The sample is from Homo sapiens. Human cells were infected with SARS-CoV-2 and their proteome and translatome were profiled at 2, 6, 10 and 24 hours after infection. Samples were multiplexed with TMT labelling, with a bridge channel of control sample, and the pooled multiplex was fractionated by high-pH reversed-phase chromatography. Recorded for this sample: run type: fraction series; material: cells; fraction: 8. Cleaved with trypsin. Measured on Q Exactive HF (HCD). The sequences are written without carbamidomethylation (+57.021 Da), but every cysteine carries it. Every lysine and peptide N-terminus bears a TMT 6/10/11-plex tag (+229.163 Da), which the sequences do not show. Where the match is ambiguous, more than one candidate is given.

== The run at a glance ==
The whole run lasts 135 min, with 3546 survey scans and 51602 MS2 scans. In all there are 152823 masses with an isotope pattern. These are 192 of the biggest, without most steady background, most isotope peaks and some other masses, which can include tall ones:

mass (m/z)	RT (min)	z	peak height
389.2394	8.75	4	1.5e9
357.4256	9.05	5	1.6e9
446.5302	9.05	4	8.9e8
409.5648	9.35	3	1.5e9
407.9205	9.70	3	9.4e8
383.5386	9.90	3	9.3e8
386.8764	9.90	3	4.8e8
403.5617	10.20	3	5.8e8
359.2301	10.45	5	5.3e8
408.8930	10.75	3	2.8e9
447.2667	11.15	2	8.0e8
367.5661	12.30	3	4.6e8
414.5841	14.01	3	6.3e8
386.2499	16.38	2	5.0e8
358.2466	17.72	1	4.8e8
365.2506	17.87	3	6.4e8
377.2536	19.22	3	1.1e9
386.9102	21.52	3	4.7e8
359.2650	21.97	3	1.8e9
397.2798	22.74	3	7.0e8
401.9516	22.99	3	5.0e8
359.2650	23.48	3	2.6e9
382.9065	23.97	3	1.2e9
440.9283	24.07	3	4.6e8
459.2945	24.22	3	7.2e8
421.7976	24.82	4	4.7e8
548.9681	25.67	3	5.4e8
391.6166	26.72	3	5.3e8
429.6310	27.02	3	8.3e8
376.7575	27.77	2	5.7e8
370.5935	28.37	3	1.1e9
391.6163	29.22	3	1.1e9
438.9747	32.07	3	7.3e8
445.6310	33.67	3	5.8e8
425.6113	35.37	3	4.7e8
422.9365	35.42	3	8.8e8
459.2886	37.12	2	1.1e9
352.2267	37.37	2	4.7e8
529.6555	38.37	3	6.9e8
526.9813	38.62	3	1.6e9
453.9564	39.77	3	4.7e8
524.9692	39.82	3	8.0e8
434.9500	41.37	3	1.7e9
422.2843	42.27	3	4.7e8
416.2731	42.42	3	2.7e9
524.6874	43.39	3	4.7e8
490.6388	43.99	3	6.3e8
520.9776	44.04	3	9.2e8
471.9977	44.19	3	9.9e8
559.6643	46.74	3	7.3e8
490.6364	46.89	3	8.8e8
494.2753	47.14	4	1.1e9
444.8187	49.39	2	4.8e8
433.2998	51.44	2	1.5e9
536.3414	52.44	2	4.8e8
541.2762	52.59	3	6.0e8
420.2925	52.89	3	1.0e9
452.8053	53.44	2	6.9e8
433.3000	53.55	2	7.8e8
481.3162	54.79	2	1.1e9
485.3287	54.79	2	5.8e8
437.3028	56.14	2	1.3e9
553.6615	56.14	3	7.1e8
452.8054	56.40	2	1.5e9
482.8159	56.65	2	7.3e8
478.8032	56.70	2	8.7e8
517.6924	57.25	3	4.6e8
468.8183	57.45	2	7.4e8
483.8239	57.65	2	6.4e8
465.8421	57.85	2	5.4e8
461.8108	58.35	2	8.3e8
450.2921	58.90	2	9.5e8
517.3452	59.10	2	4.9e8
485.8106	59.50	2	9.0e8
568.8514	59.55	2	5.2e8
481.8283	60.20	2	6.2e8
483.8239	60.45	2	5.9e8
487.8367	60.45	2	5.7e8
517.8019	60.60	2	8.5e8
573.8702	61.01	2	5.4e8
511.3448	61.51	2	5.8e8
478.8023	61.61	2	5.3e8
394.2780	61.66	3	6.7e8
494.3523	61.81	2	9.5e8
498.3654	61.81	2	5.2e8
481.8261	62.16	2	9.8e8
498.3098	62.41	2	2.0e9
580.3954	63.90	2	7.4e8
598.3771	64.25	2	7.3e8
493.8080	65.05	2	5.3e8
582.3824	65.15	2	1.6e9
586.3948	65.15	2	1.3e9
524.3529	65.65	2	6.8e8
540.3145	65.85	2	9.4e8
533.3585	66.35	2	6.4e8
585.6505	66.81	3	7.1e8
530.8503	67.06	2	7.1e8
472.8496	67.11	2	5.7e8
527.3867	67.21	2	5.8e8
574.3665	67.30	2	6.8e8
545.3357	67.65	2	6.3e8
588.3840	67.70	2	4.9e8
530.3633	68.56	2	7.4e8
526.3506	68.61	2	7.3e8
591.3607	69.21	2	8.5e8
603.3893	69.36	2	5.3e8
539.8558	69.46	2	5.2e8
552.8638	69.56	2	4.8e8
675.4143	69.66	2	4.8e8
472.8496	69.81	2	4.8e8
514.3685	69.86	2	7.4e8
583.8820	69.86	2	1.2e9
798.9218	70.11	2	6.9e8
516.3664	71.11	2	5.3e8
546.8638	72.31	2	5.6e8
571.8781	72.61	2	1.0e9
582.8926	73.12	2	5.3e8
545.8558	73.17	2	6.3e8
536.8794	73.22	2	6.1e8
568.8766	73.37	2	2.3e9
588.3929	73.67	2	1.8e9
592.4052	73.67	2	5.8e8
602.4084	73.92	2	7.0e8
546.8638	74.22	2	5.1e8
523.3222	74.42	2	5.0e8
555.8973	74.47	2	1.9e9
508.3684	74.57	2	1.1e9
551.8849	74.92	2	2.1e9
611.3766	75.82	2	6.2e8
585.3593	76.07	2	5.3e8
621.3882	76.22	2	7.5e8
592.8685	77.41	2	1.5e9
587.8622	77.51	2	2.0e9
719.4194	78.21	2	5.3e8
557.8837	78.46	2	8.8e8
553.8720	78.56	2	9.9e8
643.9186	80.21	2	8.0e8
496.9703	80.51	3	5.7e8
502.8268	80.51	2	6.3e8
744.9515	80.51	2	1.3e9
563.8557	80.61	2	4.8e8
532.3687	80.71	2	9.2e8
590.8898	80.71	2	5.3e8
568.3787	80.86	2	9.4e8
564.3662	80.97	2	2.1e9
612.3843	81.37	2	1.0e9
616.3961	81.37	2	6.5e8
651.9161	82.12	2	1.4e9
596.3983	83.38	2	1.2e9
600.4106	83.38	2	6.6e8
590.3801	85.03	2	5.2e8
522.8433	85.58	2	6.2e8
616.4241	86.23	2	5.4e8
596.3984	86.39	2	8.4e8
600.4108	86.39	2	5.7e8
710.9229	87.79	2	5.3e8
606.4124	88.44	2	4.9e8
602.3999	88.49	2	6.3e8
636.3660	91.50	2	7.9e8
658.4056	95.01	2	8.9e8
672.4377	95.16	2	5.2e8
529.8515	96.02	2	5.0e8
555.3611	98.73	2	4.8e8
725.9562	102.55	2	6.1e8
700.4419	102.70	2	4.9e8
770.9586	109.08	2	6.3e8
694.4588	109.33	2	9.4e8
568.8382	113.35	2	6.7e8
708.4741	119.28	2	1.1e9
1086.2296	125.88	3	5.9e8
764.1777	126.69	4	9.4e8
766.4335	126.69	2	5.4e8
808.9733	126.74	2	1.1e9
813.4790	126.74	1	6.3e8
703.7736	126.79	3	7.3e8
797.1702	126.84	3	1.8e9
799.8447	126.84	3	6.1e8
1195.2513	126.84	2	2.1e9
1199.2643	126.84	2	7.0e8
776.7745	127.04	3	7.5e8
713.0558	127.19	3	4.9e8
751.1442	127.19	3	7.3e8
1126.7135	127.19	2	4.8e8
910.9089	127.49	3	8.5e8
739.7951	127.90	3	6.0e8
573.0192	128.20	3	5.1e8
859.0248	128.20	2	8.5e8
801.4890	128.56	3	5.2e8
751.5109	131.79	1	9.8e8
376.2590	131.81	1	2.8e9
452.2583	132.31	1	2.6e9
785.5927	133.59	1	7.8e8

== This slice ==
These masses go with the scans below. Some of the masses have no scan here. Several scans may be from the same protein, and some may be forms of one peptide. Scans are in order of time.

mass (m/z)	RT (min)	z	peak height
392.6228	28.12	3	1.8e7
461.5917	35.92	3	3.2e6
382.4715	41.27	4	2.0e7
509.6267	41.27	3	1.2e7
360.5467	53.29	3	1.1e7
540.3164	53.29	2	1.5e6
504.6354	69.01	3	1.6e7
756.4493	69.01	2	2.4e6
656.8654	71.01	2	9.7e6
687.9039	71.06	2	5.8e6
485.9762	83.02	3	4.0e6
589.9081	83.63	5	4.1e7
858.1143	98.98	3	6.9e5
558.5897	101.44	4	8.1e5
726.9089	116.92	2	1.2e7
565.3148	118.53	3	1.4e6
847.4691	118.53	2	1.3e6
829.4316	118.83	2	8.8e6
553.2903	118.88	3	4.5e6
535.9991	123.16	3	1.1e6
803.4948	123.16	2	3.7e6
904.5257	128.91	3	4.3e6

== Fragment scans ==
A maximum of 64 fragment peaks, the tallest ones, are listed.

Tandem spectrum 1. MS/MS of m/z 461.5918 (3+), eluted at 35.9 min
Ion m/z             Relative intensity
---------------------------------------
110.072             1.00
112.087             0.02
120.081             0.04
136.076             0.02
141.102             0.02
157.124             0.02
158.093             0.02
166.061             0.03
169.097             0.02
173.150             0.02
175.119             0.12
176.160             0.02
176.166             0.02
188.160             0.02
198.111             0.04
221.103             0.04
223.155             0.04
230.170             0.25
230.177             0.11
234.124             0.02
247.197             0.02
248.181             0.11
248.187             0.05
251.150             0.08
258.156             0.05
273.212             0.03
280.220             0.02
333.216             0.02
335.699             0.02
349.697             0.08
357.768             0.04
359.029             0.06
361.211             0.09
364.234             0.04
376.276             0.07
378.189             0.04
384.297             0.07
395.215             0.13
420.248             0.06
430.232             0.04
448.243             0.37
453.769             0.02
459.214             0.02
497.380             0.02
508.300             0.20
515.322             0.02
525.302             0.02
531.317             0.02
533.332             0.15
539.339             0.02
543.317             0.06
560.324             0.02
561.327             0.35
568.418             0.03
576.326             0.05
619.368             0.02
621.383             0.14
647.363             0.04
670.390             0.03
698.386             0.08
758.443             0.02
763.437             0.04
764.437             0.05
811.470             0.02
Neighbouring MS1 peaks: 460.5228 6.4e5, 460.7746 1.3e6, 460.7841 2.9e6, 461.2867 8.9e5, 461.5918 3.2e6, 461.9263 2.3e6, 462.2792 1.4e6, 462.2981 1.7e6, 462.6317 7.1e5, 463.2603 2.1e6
Candidate: MSIHLIHM(+15.99)R - 99%
From: HIG1 domain family member 1A, mitochondrial (HIGD1A, Q9Y241) (or a close relative)
Peaks accounted for: 110.072 = imm(H) | 112.087 = imm(R-NH3) | 158.093 = y1-NH3 | 175.119 = y1 | 223.155 = internal IH-CO | 230.170 = intact tag | 251.150 = internal IH | 258.156 = y2-CH4SO | 333.216 = a1 | 349.697 = b4^2 | 361.211 = b1 | 364.234 = internal IHL | 395.215 = y3-CH4SO | 420.248 = a2 | 430.232 = b2-H2O | 448.243 = b2 | 459.214 = y3 | 508.300 = y4-CH4SO | 533.332 = a3 | 543.317 = b3-H2O | 561.327 = b3 | 621.383 = y5-CH4SO | 670.390 = a4 | 698.386 = b4 | 758.443 = y6-CH4SO | 811.470 = b5

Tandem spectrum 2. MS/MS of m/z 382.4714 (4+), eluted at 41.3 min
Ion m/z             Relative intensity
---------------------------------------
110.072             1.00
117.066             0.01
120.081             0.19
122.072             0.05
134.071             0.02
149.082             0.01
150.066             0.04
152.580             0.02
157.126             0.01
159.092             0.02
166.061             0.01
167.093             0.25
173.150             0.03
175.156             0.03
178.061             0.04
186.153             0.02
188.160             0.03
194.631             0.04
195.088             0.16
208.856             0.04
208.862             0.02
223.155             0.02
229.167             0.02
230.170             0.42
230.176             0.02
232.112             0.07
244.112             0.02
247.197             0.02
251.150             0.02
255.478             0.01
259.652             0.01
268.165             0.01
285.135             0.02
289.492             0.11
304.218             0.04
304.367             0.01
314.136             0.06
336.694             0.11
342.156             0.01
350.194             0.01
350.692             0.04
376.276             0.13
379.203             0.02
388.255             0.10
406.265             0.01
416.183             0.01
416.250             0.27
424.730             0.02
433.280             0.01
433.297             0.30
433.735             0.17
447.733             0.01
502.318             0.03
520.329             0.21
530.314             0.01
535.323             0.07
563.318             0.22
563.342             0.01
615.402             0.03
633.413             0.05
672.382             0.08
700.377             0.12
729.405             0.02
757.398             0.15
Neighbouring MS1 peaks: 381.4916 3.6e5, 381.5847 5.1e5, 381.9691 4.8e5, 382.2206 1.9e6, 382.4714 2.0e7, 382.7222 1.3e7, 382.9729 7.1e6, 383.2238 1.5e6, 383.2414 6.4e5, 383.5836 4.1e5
Candidate: WFHGHLSGK - 99%
From: Tyrosine-protein phosphatase non-receptor type 11 (PTPN11, Q06124)
Peaks accounted for: 110.072 = imm(H) | 120.081 = imm(F) | 159.092 = imm(W) | 167.093 = internal HG-CO | 195.088 = internal HG | 223.155 = internal HL-CO | 230.170 = intact tag | 251.150 = internal HL | 285.135 = internal FH | 342.156 = internal FHG | 350.692 = b3^2 | 376.276 = y1 | 379.203 = b4^2 | 388.255 = a1 | 416.250 = b1 | 433.297 = y2 | 447.733 = b5^2 | 502.318 = y3-H2O | 520.329 = y3 | 535.323 = a2 | 563.318 = b2 | 615.402 = y4-H2O | 633.413 = y4 | 672.382 = a3 | 700.377 = b3 | 729.405 = a4 | 757.398 = b4

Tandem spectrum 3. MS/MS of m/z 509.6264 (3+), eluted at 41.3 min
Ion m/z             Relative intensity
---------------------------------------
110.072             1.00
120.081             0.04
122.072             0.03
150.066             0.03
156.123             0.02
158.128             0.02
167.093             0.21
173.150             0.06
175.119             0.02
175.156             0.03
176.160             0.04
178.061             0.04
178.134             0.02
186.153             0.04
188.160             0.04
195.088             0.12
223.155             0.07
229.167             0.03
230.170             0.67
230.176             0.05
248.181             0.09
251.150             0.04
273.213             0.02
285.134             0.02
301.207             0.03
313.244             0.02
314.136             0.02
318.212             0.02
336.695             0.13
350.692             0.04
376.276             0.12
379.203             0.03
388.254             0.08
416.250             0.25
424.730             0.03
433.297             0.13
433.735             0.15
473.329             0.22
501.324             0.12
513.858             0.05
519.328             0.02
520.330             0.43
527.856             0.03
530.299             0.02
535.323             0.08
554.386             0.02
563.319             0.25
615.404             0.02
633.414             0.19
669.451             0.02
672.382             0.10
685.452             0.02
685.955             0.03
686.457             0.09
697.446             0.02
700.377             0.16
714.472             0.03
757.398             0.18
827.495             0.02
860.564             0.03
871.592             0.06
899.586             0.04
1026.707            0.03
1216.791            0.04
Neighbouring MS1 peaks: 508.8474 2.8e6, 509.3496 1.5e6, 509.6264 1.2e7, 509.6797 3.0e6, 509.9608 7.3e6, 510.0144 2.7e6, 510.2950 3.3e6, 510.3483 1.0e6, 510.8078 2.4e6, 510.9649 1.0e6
The same neutral mass as scan 2, at another charge and at about the same time. Recurring here: scan 2's b3, b3^2, b4, b4^2, y1, y2, y3 and y4.
Candidate: WFHGHLSGK - 99%
From: Tyrosine-protein phosphatase non-receptor type 11 (PTPN11, Q06124)
Peaks accounted for: 110.072 = imm(H) | 120.081 = imm(F) | 167.093 = internal HG-CO | 195.088 = internal HG | 223.155 = internal HL-CO | 230.170 = intact tag | 251.150 = internal HL | 285.134 = internal FH | 350.692 = b3^2 | 376.276 = y1 | 379.203 = b4^2 | 388.254 = a1 | 416.250 = b1 | 433.297 = y2 | 520.330 = y3 | 535.323 = a2 | 563.319 = b2 | 615.404 = y4-H2O | 633.414 = y4 | 672.382 = a3 | 700.377 = b3 | 757.398 = b4 | 827.495 = y6

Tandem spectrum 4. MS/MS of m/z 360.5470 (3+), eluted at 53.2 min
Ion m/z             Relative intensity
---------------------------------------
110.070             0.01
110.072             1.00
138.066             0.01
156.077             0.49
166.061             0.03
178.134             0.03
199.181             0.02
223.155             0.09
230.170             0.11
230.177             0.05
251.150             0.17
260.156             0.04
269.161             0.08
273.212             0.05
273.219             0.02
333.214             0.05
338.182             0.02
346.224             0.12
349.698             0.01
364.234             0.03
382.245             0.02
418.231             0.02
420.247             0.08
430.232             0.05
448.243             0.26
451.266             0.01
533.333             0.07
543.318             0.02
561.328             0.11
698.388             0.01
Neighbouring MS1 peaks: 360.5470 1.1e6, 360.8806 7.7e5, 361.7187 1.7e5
Against scan 1, this peptide measures about 303.13 Da lighter. Shared peaks include that scan's b2, b3, b4 and b4^2. Moved by the same mass: that scan's y3 to 156.077 (y1 here).
Candidate: MSIHLIH - 99%
From: HIG1 domain family member 1A, mitochondrial (HIGD1A, Q9Y241) (or a close relative)
Peaks accounted for: 110.072 = imm(H) | 138.066 = y1-H2O | 156.077 = y1 | 230.170 = intact tag | 251.150 = y2-H2O | 260.156 = y4^2 | 269.161 = y2 | 333.214 = a1 | 338.182 = internal SIH | 349.698 = b4^2 | 364.234 = y3-H2O | 382.245 = y3 | 420.247 = a2 | 430.232 = b2-H2O | 448.243 = b2 | 451.266 = internal SIHL | 533.333 = a3 | 543.318 = b3-H2O | 561.328 = b3 | 698.388 = b4

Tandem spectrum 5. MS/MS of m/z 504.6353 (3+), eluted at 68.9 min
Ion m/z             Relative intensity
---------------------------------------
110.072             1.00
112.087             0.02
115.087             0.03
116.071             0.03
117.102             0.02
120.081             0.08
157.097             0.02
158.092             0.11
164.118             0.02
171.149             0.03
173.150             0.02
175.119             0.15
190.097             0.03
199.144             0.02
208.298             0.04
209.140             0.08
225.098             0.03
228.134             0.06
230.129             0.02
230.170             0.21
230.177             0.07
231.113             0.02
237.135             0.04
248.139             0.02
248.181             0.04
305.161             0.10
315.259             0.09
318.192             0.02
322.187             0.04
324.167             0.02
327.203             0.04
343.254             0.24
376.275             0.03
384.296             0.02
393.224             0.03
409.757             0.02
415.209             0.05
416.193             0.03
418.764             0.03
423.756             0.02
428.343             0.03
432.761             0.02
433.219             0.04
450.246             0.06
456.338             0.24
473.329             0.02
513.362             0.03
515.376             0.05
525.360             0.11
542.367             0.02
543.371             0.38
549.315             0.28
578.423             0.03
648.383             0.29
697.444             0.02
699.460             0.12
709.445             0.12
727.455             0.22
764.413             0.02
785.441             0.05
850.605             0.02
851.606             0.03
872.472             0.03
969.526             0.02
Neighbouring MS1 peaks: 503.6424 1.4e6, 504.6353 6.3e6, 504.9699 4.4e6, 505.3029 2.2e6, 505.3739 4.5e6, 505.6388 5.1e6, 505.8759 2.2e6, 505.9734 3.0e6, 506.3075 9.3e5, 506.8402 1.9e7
Candidate: LLSPSHVVQFR - 99%
From: Polynucleotide 5'-hydroxyl-kinase NOL9 (NOL9, Q5SY16)
Peaks accounted for: 110.072 = imm(H) | 112.087 = imm(R-NH3) | 120.081 = imm(F) | 158.092 = y1-NH3 | 171.149 = internal VV-CO | 175.119 = y1 | 199.144 = internal VV | 209.140 = internal HV-CO | 225.098 = internal SH | 228.134 = internal VQ | 230.170 = intact tag | 237.135 = internal HV | 305.161 = y2-NH3 | 315.259 = a1 | 322.187 = y2 | 324.167 = internal SHV | 327.203 = internal VVQ | 343.254 = b1 | 393.224 = y6^2 | 423.756 = b6-H2O^2 | 428.343 = a2 | 432.761 = b6^2 | 433.219 = y3-NH3 | 450.246 = y3 | 456.338 = b2 | 515.376 = a3 | 525.360 = b3-H2O | 543.371 = b3 | 549.315 = y4 | 648.383 = y5 | 699.460 = a5 | 709.445 = b5-H2O | 727.455 = b5 | 785.441 = y6 | 872.472 = y7 | 969.526 = y8

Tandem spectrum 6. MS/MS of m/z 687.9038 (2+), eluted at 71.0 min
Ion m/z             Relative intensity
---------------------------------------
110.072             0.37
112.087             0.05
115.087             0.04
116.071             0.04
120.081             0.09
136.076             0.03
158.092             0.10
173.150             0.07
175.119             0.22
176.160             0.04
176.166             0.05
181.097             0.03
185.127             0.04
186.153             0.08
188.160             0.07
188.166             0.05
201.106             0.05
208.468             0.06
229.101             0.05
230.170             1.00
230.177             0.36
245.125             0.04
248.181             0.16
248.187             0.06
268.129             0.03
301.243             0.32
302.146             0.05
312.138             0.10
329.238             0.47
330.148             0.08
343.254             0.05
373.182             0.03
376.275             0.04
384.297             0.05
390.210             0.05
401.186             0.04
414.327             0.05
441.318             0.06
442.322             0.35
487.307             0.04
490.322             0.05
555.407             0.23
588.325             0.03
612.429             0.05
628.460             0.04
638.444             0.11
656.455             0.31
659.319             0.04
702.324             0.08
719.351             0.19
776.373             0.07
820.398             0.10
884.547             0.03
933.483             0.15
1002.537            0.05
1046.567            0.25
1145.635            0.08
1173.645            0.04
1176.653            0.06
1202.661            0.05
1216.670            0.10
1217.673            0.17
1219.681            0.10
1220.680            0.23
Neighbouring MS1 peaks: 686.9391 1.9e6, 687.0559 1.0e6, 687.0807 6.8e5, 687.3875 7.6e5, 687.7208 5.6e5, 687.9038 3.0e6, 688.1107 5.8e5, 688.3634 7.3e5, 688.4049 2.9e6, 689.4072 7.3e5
Candidate: VILTPMTAGSR - 99%
From: Collagen alpha-1(XII) chain (COL12A1, Q99715)
Peaks accounted for: 112.087 = imm(R-NH3) | 158.092 = y1-NH3 | 175.119 = y1 | 201.106 = internal PM-CO | 229.101 = internal PM | 230.170 = intact tag | 245.125 = y2-NH3 | 301.243 = a1 | 302.146 = y3-NH3 | 312.138 = internal TPM-H2O | 329.238 = b1 | 330.148 = internal TPM | 373.182 = y4-NH3 | 390.210 = y4 | 401.186 = internal PMTA | 414.327 = a2 | 442.322 = b2 | 555.407 = b3 | 628.460 = a4 | 638.444 = b4-H2O | 656.455 = b4 | 702.324 = y7-NH3 | 719.351 = y7 | 820.398 = y8 | 884.547 = b6 | 933.483 = y9 | 1046.567 = y10

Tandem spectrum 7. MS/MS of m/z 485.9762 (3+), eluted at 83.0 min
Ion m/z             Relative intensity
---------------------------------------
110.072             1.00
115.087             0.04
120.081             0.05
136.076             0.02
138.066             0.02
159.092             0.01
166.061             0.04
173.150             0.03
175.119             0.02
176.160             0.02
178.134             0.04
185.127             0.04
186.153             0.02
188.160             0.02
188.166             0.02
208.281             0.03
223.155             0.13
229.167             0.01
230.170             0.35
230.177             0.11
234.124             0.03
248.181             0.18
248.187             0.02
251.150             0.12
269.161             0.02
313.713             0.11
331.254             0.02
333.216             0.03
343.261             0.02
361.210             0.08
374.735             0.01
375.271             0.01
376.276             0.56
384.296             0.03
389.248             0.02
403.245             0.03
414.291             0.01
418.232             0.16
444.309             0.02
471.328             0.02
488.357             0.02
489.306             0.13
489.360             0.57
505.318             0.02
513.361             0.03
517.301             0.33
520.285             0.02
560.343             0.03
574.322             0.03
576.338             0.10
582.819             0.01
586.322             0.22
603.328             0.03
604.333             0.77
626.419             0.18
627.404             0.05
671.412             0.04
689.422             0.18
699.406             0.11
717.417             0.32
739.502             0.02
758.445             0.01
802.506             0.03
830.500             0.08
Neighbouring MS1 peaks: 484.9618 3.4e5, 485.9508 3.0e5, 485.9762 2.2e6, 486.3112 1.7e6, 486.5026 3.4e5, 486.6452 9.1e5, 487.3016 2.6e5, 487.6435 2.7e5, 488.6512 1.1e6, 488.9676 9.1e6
Candidate: MGVSLIHLK - 99%
From: ER degradation-enhancing alpha-mannosidase-like protein 3 (EDEM3, Q9BZQ6)
Peaks accounted for: 110.072 = imm(H) | 223.155 = internal IH-CO | 230.170 = intact tag | 251.150 = internal IH | 313.713 = y3^2 | 333.216 = a1 | 361.210 = b1 | 376.276 = y1 | 418.232 = b2 | 489.306 = a3 | 489.360 = y2 | 517.301 = b3 | 576.338 = a4 | 586.322 = b4-H2O | 604.333 = b4 | 626.419 = y3 | 689.422 = a5 | 699.406 = b5-H2O | 717.417 = b5 | 739.502 = y4 | 802.506 = a6 | 830.500 = b6

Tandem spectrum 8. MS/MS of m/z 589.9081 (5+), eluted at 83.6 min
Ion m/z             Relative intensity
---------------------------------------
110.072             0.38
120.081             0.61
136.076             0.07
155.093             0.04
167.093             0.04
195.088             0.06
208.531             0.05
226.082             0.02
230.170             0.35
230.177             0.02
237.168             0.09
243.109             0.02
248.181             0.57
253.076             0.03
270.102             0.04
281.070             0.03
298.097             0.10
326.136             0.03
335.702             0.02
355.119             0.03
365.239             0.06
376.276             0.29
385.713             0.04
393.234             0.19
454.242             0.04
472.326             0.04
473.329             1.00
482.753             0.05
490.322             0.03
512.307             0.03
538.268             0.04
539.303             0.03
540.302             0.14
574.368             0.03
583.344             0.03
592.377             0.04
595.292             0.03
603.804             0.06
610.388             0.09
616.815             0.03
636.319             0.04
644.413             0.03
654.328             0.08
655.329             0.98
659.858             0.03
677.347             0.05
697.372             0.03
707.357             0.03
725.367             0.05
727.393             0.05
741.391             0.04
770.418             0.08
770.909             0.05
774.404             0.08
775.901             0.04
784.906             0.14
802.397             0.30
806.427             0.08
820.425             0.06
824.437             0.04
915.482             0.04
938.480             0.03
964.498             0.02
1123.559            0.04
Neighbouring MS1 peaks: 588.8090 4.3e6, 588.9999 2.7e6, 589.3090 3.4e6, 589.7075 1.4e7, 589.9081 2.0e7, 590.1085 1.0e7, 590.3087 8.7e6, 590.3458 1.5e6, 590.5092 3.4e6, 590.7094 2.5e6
Candidate: no peptide assigned

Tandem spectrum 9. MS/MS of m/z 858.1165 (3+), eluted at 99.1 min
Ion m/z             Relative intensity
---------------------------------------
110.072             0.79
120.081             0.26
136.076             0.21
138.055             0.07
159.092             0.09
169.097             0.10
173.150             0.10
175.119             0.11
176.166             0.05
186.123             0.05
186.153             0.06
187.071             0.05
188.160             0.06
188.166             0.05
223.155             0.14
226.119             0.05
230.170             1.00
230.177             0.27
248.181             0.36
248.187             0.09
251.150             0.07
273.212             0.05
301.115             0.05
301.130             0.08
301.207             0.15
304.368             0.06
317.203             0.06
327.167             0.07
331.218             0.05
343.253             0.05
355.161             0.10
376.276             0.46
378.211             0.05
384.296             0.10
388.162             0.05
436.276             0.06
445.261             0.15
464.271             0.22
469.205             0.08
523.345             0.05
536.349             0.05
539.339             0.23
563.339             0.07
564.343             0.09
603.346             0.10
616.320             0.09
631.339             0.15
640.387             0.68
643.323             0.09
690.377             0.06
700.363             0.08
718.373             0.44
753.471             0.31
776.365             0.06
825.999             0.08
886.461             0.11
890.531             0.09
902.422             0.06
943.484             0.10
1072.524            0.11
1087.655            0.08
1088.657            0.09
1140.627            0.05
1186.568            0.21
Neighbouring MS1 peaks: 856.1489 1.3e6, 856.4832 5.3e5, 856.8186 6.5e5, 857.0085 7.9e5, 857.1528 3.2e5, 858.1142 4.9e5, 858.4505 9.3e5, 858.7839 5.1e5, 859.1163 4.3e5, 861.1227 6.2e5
Candidate: TNWSPAGENVFSYHITYK - 99%
From: Collagen alpha-1(XII) chain (COL12A1, Q99715)
Peaks accounted for: 110.072 = imm(H) | 120.081 = imm(F) | 136.076 = imm(Y) | 159.092 = imm(W) | 169.097 = internal PA | 187.071 = internal GE | 223.155 = internal HI-CO | 226.119 = internal PAG | 230.170 = intact tag | 251.150 = internal HI | 301.115 = internal GEN | 301.130 = internal NW | 331.218 = b1 | 355.161 = internal PAGE | 376.276 = y1 | 388.162 = internal NWS | 445.261 = b2 | 469.205 = internal PAGEN | 539.339 = y2 | 603.346 = a3 | 631.339 = b3 | 640.387 = y3 | 690.377 = a4 | 700.363 = b4-H2O | 718.373 = b4 | 753.471 = y4 | 886.461 = b6 | 890.531 = y5 | 943.484 = b7 | 1072.524 = b8 | 1140.627 = y7 | 1186.568 = b9

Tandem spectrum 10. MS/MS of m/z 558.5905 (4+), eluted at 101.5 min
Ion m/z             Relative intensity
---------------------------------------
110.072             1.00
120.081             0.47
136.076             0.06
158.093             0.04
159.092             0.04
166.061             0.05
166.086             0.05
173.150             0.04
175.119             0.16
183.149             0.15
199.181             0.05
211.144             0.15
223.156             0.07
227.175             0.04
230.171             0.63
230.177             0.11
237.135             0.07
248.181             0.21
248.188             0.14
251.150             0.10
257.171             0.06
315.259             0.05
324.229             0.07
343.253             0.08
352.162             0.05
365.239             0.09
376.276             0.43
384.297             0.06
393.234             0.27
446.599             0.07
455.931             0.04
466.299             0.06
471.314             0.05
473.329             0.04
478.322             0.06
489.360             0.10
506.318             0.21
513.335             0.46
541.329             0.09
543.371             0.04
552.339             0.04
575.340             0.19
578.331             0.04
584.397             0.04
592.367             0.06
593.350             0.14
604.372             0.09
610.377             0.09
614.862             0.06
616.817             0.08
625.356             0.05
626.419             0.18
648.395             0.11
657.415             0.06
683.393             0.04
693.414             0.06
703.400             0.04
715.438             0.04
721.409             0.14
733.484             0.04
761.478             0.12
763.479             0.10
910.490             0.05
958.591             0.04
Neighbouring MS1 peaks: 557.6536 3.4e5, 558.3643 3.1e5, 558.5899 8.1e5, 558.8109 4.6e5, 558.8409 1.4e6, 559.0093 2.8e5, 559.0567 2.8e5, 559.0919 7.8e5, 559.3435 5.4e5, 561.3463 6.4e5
Candidate: YISQPPLLLDVHIHK - 99%
From: ER degradation-enhancing alpha-mannosidase-like protein 3 (EDEM3, Q9BZQ6)
Peaks accounted for: 110.072 = imm(H) | 136.076 = imm(Y) | 183.149 = internal PL-CO | 199.181 = internal LL-CO | 211.144 = internal PL | 223.156 = internal HI-CO | 227.175 = internal LL | 230.171 = intact tag | 237.135 = internal VH | 251.150 = internal HI | 257.171 = y2^2 | 324.229 = internal PLL | 352.162 = internal DVH | 365.239 = a1 | 376.276 = y1 | 393.234 = b1 | 478.322 = a2 | 506.318 = b2 | 513.335 = y2 | 552.339 = internal PLLLD | 575.340 = b3-H2O | 593.350 = b3 | 626.419 = y3 | 693.414 = a4 | 703.400 = b4-H2O | 721.409 = b4 | 763.479 = y4

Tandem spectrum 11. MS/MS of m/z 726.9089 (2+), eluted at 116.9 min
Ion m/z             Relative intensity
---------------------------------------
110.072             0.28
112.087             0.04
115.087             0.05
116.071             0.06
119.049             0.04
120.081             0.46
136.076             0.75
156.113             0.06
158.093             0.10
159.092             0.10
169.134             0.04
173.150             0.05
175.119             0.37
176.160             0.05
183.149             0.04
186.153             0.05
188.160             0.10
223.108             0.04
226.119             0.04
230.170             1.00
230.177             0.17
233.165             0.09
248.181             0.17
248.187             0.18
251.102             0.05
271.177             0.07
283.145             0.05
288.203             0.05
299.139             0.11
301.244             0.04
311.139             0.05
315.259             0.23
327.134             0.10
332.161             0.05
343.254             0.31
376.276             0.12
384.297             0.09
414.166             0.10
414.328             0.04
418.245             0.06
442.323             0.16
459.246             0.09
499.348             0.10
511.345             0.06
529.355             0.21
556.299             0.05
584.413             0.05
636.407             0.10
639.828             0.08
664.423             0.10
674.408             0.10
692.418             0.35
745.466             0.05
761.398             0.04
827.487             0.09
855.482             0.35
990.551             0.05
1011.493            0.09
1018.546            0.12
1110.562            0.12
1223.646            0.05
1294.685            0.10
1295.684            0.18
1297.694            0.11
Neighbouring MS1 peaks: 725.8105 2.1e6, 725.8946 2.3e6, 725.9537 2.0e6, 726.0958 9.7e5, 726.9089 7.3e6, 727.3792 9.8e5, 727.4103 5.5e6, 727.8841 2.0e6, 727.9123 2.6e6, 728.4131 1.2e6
Candidate: LVSYYYFLR - 99%
From: Heparan sulfate 2-O-sulfotransferase 1 (HS2ST1, Q7LGA3)
Peaks accounted for: 112.087 = imm(R-NH3) | 120.081 = imm(F) | 136.076 = imm(Y) | 158.093 = y1-NH3 | 175.119 = y1 | 223.108 = internal SY-CO | 230.170 = intact tag | 251.102 = internal SY | 271.177 = y2-NH3 | 283.145 = internal YF-CO | 288.203 = y2 | 299.139 = internal YY-CO | 311.139 = internal YF | 315.259 = a1 | 327.134 = internal YY | 343.254 = b1 | 414.166 = internal SYY | 414.328 = a2 | 418.245 = y3-NH3 | 442.323 = b2 | 511.345 = b3-H2O | 529.355 = b3 | 664.423 = a4 | 674.408 = b4-H2O | 692.418 = b4 | 761.398 = y5 | 827.487 = a5 | 855.482 = b5 | 990.551 = a6 | 1011.493 = y7 | 1018.546 = b6 | 1110.562 = y8

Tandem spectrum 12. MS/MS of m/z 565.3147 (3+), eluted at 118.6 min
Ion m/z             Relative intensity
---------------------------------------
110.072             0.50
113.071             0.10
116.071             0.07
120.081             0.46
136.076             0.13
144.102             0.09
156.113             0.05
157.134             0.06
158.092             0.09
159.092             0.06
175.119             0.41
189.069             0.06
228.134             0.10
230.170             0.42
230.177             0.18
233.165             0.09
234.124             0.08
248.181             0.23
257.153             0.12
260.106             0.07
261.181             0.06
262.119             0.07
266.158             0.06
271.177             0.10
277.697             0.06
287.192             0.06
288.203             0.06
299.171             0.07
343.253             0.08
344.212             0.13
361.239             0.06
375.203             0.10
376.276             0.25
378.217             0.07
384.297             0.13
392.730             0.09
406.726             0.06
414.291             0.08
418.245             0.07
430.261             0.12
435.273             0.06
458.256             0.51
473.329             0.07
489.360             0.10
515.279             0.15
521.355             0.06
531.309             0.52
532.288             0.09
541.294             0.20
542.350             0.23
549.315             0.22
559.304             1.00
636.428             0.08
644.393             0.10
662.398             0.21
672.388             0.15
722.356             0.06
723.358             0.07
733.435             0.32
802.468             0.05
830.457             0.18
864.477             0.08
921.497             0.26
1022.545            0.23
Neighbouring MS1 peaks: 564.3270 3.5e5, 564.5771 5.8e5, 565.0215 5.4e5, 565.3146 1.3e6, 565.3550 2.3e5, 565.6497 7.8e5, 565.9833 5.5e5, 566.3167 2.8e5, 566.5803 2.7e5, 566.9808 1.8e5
Candidate: GGNTLTGMALNFIR - 99%
From: Collagen alpha-1(XII) chain (COL12A1, Q99715)
Peaks accounted for: 120.081 = imm(F) | 158.092 = y1-NH3 | 175.119 = y1 | 189.069 = internal GM | 228.134 = internal LN | 230.170 = intact tag | 234.124 = internal NF-CO | 260.106 = internal GMA | 262.119 = internal NF | 271.177 = y2-NH3 | 287.192 = b1 | 288.203 = y2 | 299.171 = internal ALN | 344.212 = b2 | 375.203 = internal LNF | 418.245 = y3-NH3 | 430.261 = a3 | 435.273 = y3 | 458.256 = b3 | 531.309 = a4 | 532.288 = y4-NH3 | 541.294 = b4-H2O | 549.315 = y4 | 559.304 = b4 | 644.393 = a5 | 662.398 = y5 | 672.388 = b5 | 733.435 = y6 | 830.457 = b7 | 864.477 = y7 | 921.497 = y8 | 1022.545 = y9

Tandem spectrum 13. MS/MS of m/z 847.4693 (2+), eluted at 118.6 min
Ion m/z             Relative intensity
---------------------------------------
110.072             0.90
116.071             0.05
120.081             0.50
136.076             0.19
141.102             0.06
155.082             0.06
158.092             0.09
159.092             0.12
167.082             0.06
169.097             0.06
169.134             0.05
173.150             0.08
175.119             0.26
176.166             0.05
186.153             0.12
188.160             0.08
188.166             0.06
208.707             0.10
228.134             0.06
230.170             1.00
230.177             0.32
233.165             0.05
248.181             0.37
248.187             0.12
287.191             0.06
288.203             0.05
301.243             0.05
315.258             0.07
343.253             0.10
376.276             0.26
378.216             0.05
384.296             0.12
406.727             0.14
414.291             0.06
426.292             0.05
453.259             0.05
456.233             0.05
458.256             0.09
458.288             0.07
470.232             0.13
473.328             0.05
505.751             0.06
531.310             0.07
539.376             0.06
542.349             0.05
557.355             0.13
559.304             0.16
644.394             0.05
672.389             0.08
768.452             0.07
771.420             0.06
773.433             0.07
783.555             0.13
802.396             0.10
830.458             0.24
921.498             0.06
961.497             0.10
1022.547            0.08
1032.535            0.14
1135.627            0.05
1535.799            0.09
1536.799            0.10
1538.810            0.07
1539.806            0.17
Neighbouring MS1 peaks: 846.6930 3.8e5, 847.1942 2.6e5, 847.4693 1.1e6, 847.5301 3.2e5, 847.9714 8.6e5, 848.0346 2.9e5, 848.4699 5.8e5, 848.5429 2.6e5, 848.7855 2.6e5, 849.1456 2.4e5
The same neutral mass as scan 12, at another charge and at about the same time. The peaks in common include scan 12's b3, b4, b5, b7, y1, y2, y8 and y9.
Candidate: GGNTLTGMALNFIR - 99%
From: Collagen alpha-1(XII) chain (COL12A1, Q99715)
Peaks accounted for: 120.081 = imm(F) | 158.092 = y1-NH3 | 175.119 = y1 | 230.170 = intact tag | 287.191 = b1 | 288.203 = y2 | 458.256 = b3 | 531.310 = a4 | 559.304 = b4 | 644.394 = a5 | 672.389 = b5 | 773.433 = b6 | 830.458 = b7 | 921.498 = y8 | 961.497 = b8 | 1022.547 = y9 | 1032.535 = b9 | 1135.627 = y10

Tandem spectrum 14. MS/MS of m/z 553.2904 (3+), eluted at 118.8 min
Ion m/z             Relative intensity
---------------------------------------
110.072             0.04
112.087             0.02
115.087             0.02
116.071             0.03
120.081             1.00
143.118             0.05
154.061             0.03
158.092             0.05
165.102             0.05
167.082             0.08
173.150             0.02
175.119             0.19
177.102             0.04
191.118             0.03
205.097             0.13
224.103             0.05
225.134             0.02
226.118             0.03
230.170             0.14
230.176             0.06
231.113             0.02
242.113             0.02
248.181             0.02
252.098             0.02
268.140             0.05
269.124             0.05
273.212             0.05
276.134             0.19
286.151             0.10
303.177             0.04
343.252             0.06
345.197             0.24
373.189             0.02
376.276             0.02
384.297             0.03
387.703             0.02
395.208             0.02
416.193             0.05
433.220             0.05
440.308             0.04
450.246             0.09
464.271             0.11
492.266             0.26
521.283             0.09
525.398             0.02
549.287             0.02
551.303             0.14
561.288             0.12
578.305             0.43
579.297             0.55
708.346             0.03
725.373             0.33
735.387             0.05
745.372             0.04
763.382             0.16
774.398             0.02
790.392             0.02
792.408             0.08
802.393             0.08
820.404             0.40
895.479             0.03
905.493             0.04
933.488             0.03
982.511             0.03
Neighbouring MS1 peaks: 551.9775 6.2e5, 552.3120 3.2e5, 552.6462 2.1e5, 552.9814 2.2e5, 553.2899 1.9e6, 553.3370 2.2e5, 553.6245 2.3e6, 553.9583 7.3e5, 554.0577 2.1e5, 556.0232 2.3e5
Candidate: DFSPSGIFGAFQR - 99%
From: ATP synthase F(0) complex subunit f, mitochondrial (ATP5MF, P56134)
Peaks accounted for: 112.087 = imm(R-NH3) | 120.081 = imm(F) | 158.092 = y1-NH3 | 175.119 = y1 | 177.102 = internal FG-CO | 205.097 = internal FG | 224.103 = internal PSG-H2O | 230.170 = intact tag | 242.113 = internal PSG | 276.134 = internal FQ | 286.151 = y2-NH3 | 303.177 = y2 | 345.197 = b1 | 433.220 = y3-NH3 | 450.246 = y3 | 464.271 = a2 | 492.266 = b2 | 521.283 = y4 | 551.303 = a3 | 561.288 = b3-H2O | 578.305 = y5 | 579.297 = b3 | 708.346 = y6-NH3 | 725.373 = y6 | 735.387 = a5 | 745.372 = b5-H2O | 763.382 = b5 | 792.408 = a6 | 802.393 = b6-H2O | 820.404 = b6 | 895.479 = y8 | 905.493 = a7 | 933.488 = b7 | 982.511 = y9

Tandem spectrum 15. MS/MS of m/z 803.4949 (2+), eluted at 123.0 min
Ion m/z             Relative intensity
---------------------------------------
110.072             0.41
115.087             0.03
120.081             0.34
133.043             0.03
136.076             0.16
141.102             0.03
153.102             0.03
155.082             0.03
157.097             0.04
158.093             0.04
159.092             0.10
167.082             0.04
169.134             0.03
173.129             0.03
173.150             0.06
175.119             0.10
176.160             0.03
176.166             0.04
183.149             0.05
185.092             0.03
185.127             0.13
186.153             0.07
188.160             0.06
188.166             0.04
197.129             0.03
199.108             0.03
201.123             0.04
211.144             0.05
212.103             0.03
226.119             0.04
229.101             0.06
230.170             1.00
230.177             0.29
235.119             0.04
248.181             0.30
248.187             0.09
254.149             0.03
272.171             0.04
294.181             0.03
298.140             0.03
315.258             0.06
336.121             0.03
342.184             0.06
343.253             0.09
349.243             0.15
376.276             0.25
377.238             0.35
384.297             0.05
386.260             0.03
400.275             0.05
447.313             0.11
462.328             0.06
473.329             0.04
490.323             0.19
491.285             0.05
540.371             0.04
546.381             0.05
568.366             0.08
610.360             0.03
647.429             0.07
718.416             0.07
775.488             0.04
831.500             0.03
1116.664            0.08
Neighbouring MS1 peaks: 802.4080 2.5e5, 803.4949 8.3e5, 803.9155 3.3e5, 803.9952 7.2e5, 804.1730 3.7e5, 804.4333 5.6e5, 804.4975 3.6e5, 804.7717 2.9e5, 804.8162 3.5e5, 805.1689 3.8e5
Candidate: FLPMLQTVAK - 99%
From: Myosin light polypeptide 6 (MYL6, P60660)
Peaks accounted for: 120.081 = imm(F) | 230.170 = intact tag | 342.184 = internal LPM | 349.243 = a1 | 376.276 = y1 | 377.238 = b1 | 447.313 = y2 | 462.328 = a2 | 490.323 = b2 | 546.381 = y3 | 647.429 = y4 | 718.416 = b4 | 775.488 = y5 | 831.500 = b5 | 1116.664 = y8

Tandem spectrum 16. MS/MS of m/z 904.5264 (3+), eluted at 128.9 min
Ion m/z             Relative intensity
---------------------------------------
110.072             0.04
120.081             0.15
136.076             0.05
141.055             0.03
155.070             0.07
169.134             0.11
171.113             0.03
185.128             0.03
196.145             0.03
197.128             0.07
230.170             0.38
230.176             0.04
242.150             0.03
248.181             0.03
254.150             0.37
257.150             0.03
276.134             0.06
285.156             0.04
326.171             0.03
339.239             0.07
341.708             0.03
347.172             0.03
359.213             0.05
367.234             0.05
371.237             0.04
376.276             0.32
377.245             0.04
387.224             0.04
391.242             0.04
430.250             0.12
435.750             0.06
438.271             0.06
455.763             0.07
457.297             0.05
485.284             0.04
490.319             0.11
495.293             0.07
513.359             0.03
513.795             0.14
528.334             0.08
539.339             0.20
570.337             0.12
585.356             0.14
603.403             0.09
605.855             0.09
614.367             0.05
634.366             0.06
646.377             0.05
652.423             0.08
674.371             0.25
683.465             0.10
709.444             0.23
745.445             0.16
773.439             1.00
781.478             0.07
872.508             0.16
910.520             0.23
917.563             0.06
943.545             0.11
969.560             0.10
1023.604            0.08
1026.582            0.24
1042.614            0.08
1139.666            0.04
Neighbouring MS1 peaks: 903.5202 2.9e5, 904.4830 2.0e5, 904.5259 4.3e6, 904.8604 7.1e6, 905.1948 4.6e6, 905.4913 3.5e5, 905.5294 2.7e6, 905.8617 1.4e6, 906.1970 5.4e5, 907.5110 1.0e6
Candidate: EAPFVPVGIAGFAAIVAYGLYK - 99%
From: HIG1 domain family member 1A, mitochondrial (HIGD1A, Q9Y241)
Peaks accounted for: 120.081 = imm(F) | 136.076 = imm(Y) | 169.134 = internal VP-CO | 171.113 = internal GI | 185.128 = internal IA | 197.128 = internal VP | 230.170 = intact tag | 242.150 = internal GIA | 254.150 = internal PVG | 276.134 = internal AGF | 347.172 = internal AGFA | 359.213 = b1 | 367.234 = internal PVGI | 376.276 = y1 | 430.250 = b2 | 438.271 = internal PVGIA | 495.293 = internal PVGIAG | 539.339 = y2 | 646.377 = a4 | 652.423 = y3 | 674.371 = b4 | 709.444 = y4 | 745.445 = a5 | 773.439 = b5 | 872.508 = y5 | 943.545 = y6 | 969.560 = b7 | 1026.582 = b8 | 1042.614 = y7 | 1139.666 = b9

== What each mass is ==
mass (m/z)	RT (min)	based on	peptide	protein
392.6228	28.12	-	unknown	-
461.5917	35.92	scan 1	MSIHLIHM(+15.99)R	HIGD1A (or a close relative)
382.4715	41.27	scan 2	WFHGHLSGK	PTPN11
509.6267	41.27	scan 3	WFHGHLSGK	PTPN11
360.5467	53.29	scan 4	MSIHLIH	HIGD1A (or a close relative)
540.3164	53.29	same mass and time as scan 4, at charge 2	MSIHLIH	HIGD1A (or a close relative)
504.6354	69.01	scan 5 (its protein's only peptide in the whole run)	LLSPSHVVQFR	NOL9 (rests on one peptide)
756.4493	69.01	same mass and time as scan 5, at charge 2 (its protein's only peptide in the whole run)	LLSPSHVVQFR	NOL9 (rests on one peptide)
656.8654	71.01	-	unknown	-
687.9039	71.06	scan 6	VILTPMTAGSR	COL12A1
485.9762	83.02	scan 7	MGVSLIHLK	EDEM3
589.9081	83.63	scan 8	unknown	-
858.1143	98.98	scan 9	TNWSPAGENVFSYHITYK	COL12A1
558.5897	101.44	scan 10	YISQPPLLLDVHIHK	EDEM3
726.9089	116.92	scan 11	LVSYYYFLR	HS2ST1
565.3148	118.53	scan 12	GGNTLTGMALNFIR	COL12A1
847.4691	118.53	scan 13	GGNTLTGMALNFIR	COL12A1
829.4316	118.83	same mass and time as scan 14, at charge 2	DFSPSGIFGAFQR	ATP5MF
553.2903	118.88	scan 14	DFSPSGIFGAFQR	ATP5MF
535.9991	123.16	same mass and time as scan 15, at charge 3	FLPMLQTVAK	MYL6
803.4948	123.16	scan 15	FLPMLQTVAK	MYL6
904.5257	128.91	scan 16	EAPFVPVGIAGFAAIVAYGLYK	HIGD1A

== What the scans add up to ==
- Scans 1, 4 and 16: 3 peptides of HIG1 domain family member 1A, mitochondrial (HIGD1A, Q9Y241). These scans cover residues 26-47 and 56-64 of its 93 residues. 2 of the peptides could also come from a close relative.
- Scans 6, 9, 12 and 13: 3 peptides of Collagen alpha-1(XII) chain (COL12A1, Q99715). These scans cover residues 366-376, 650-667 and 1273-1286 of its 3063 residues.
- Scans 7 and 10: 2 peptides of ER degradation-enhancing alpha-mannosidase-like protein 3 (EDEM3, Q9BZQ6). These scans cover residues 325-339 and 595-603 of its 932 residues.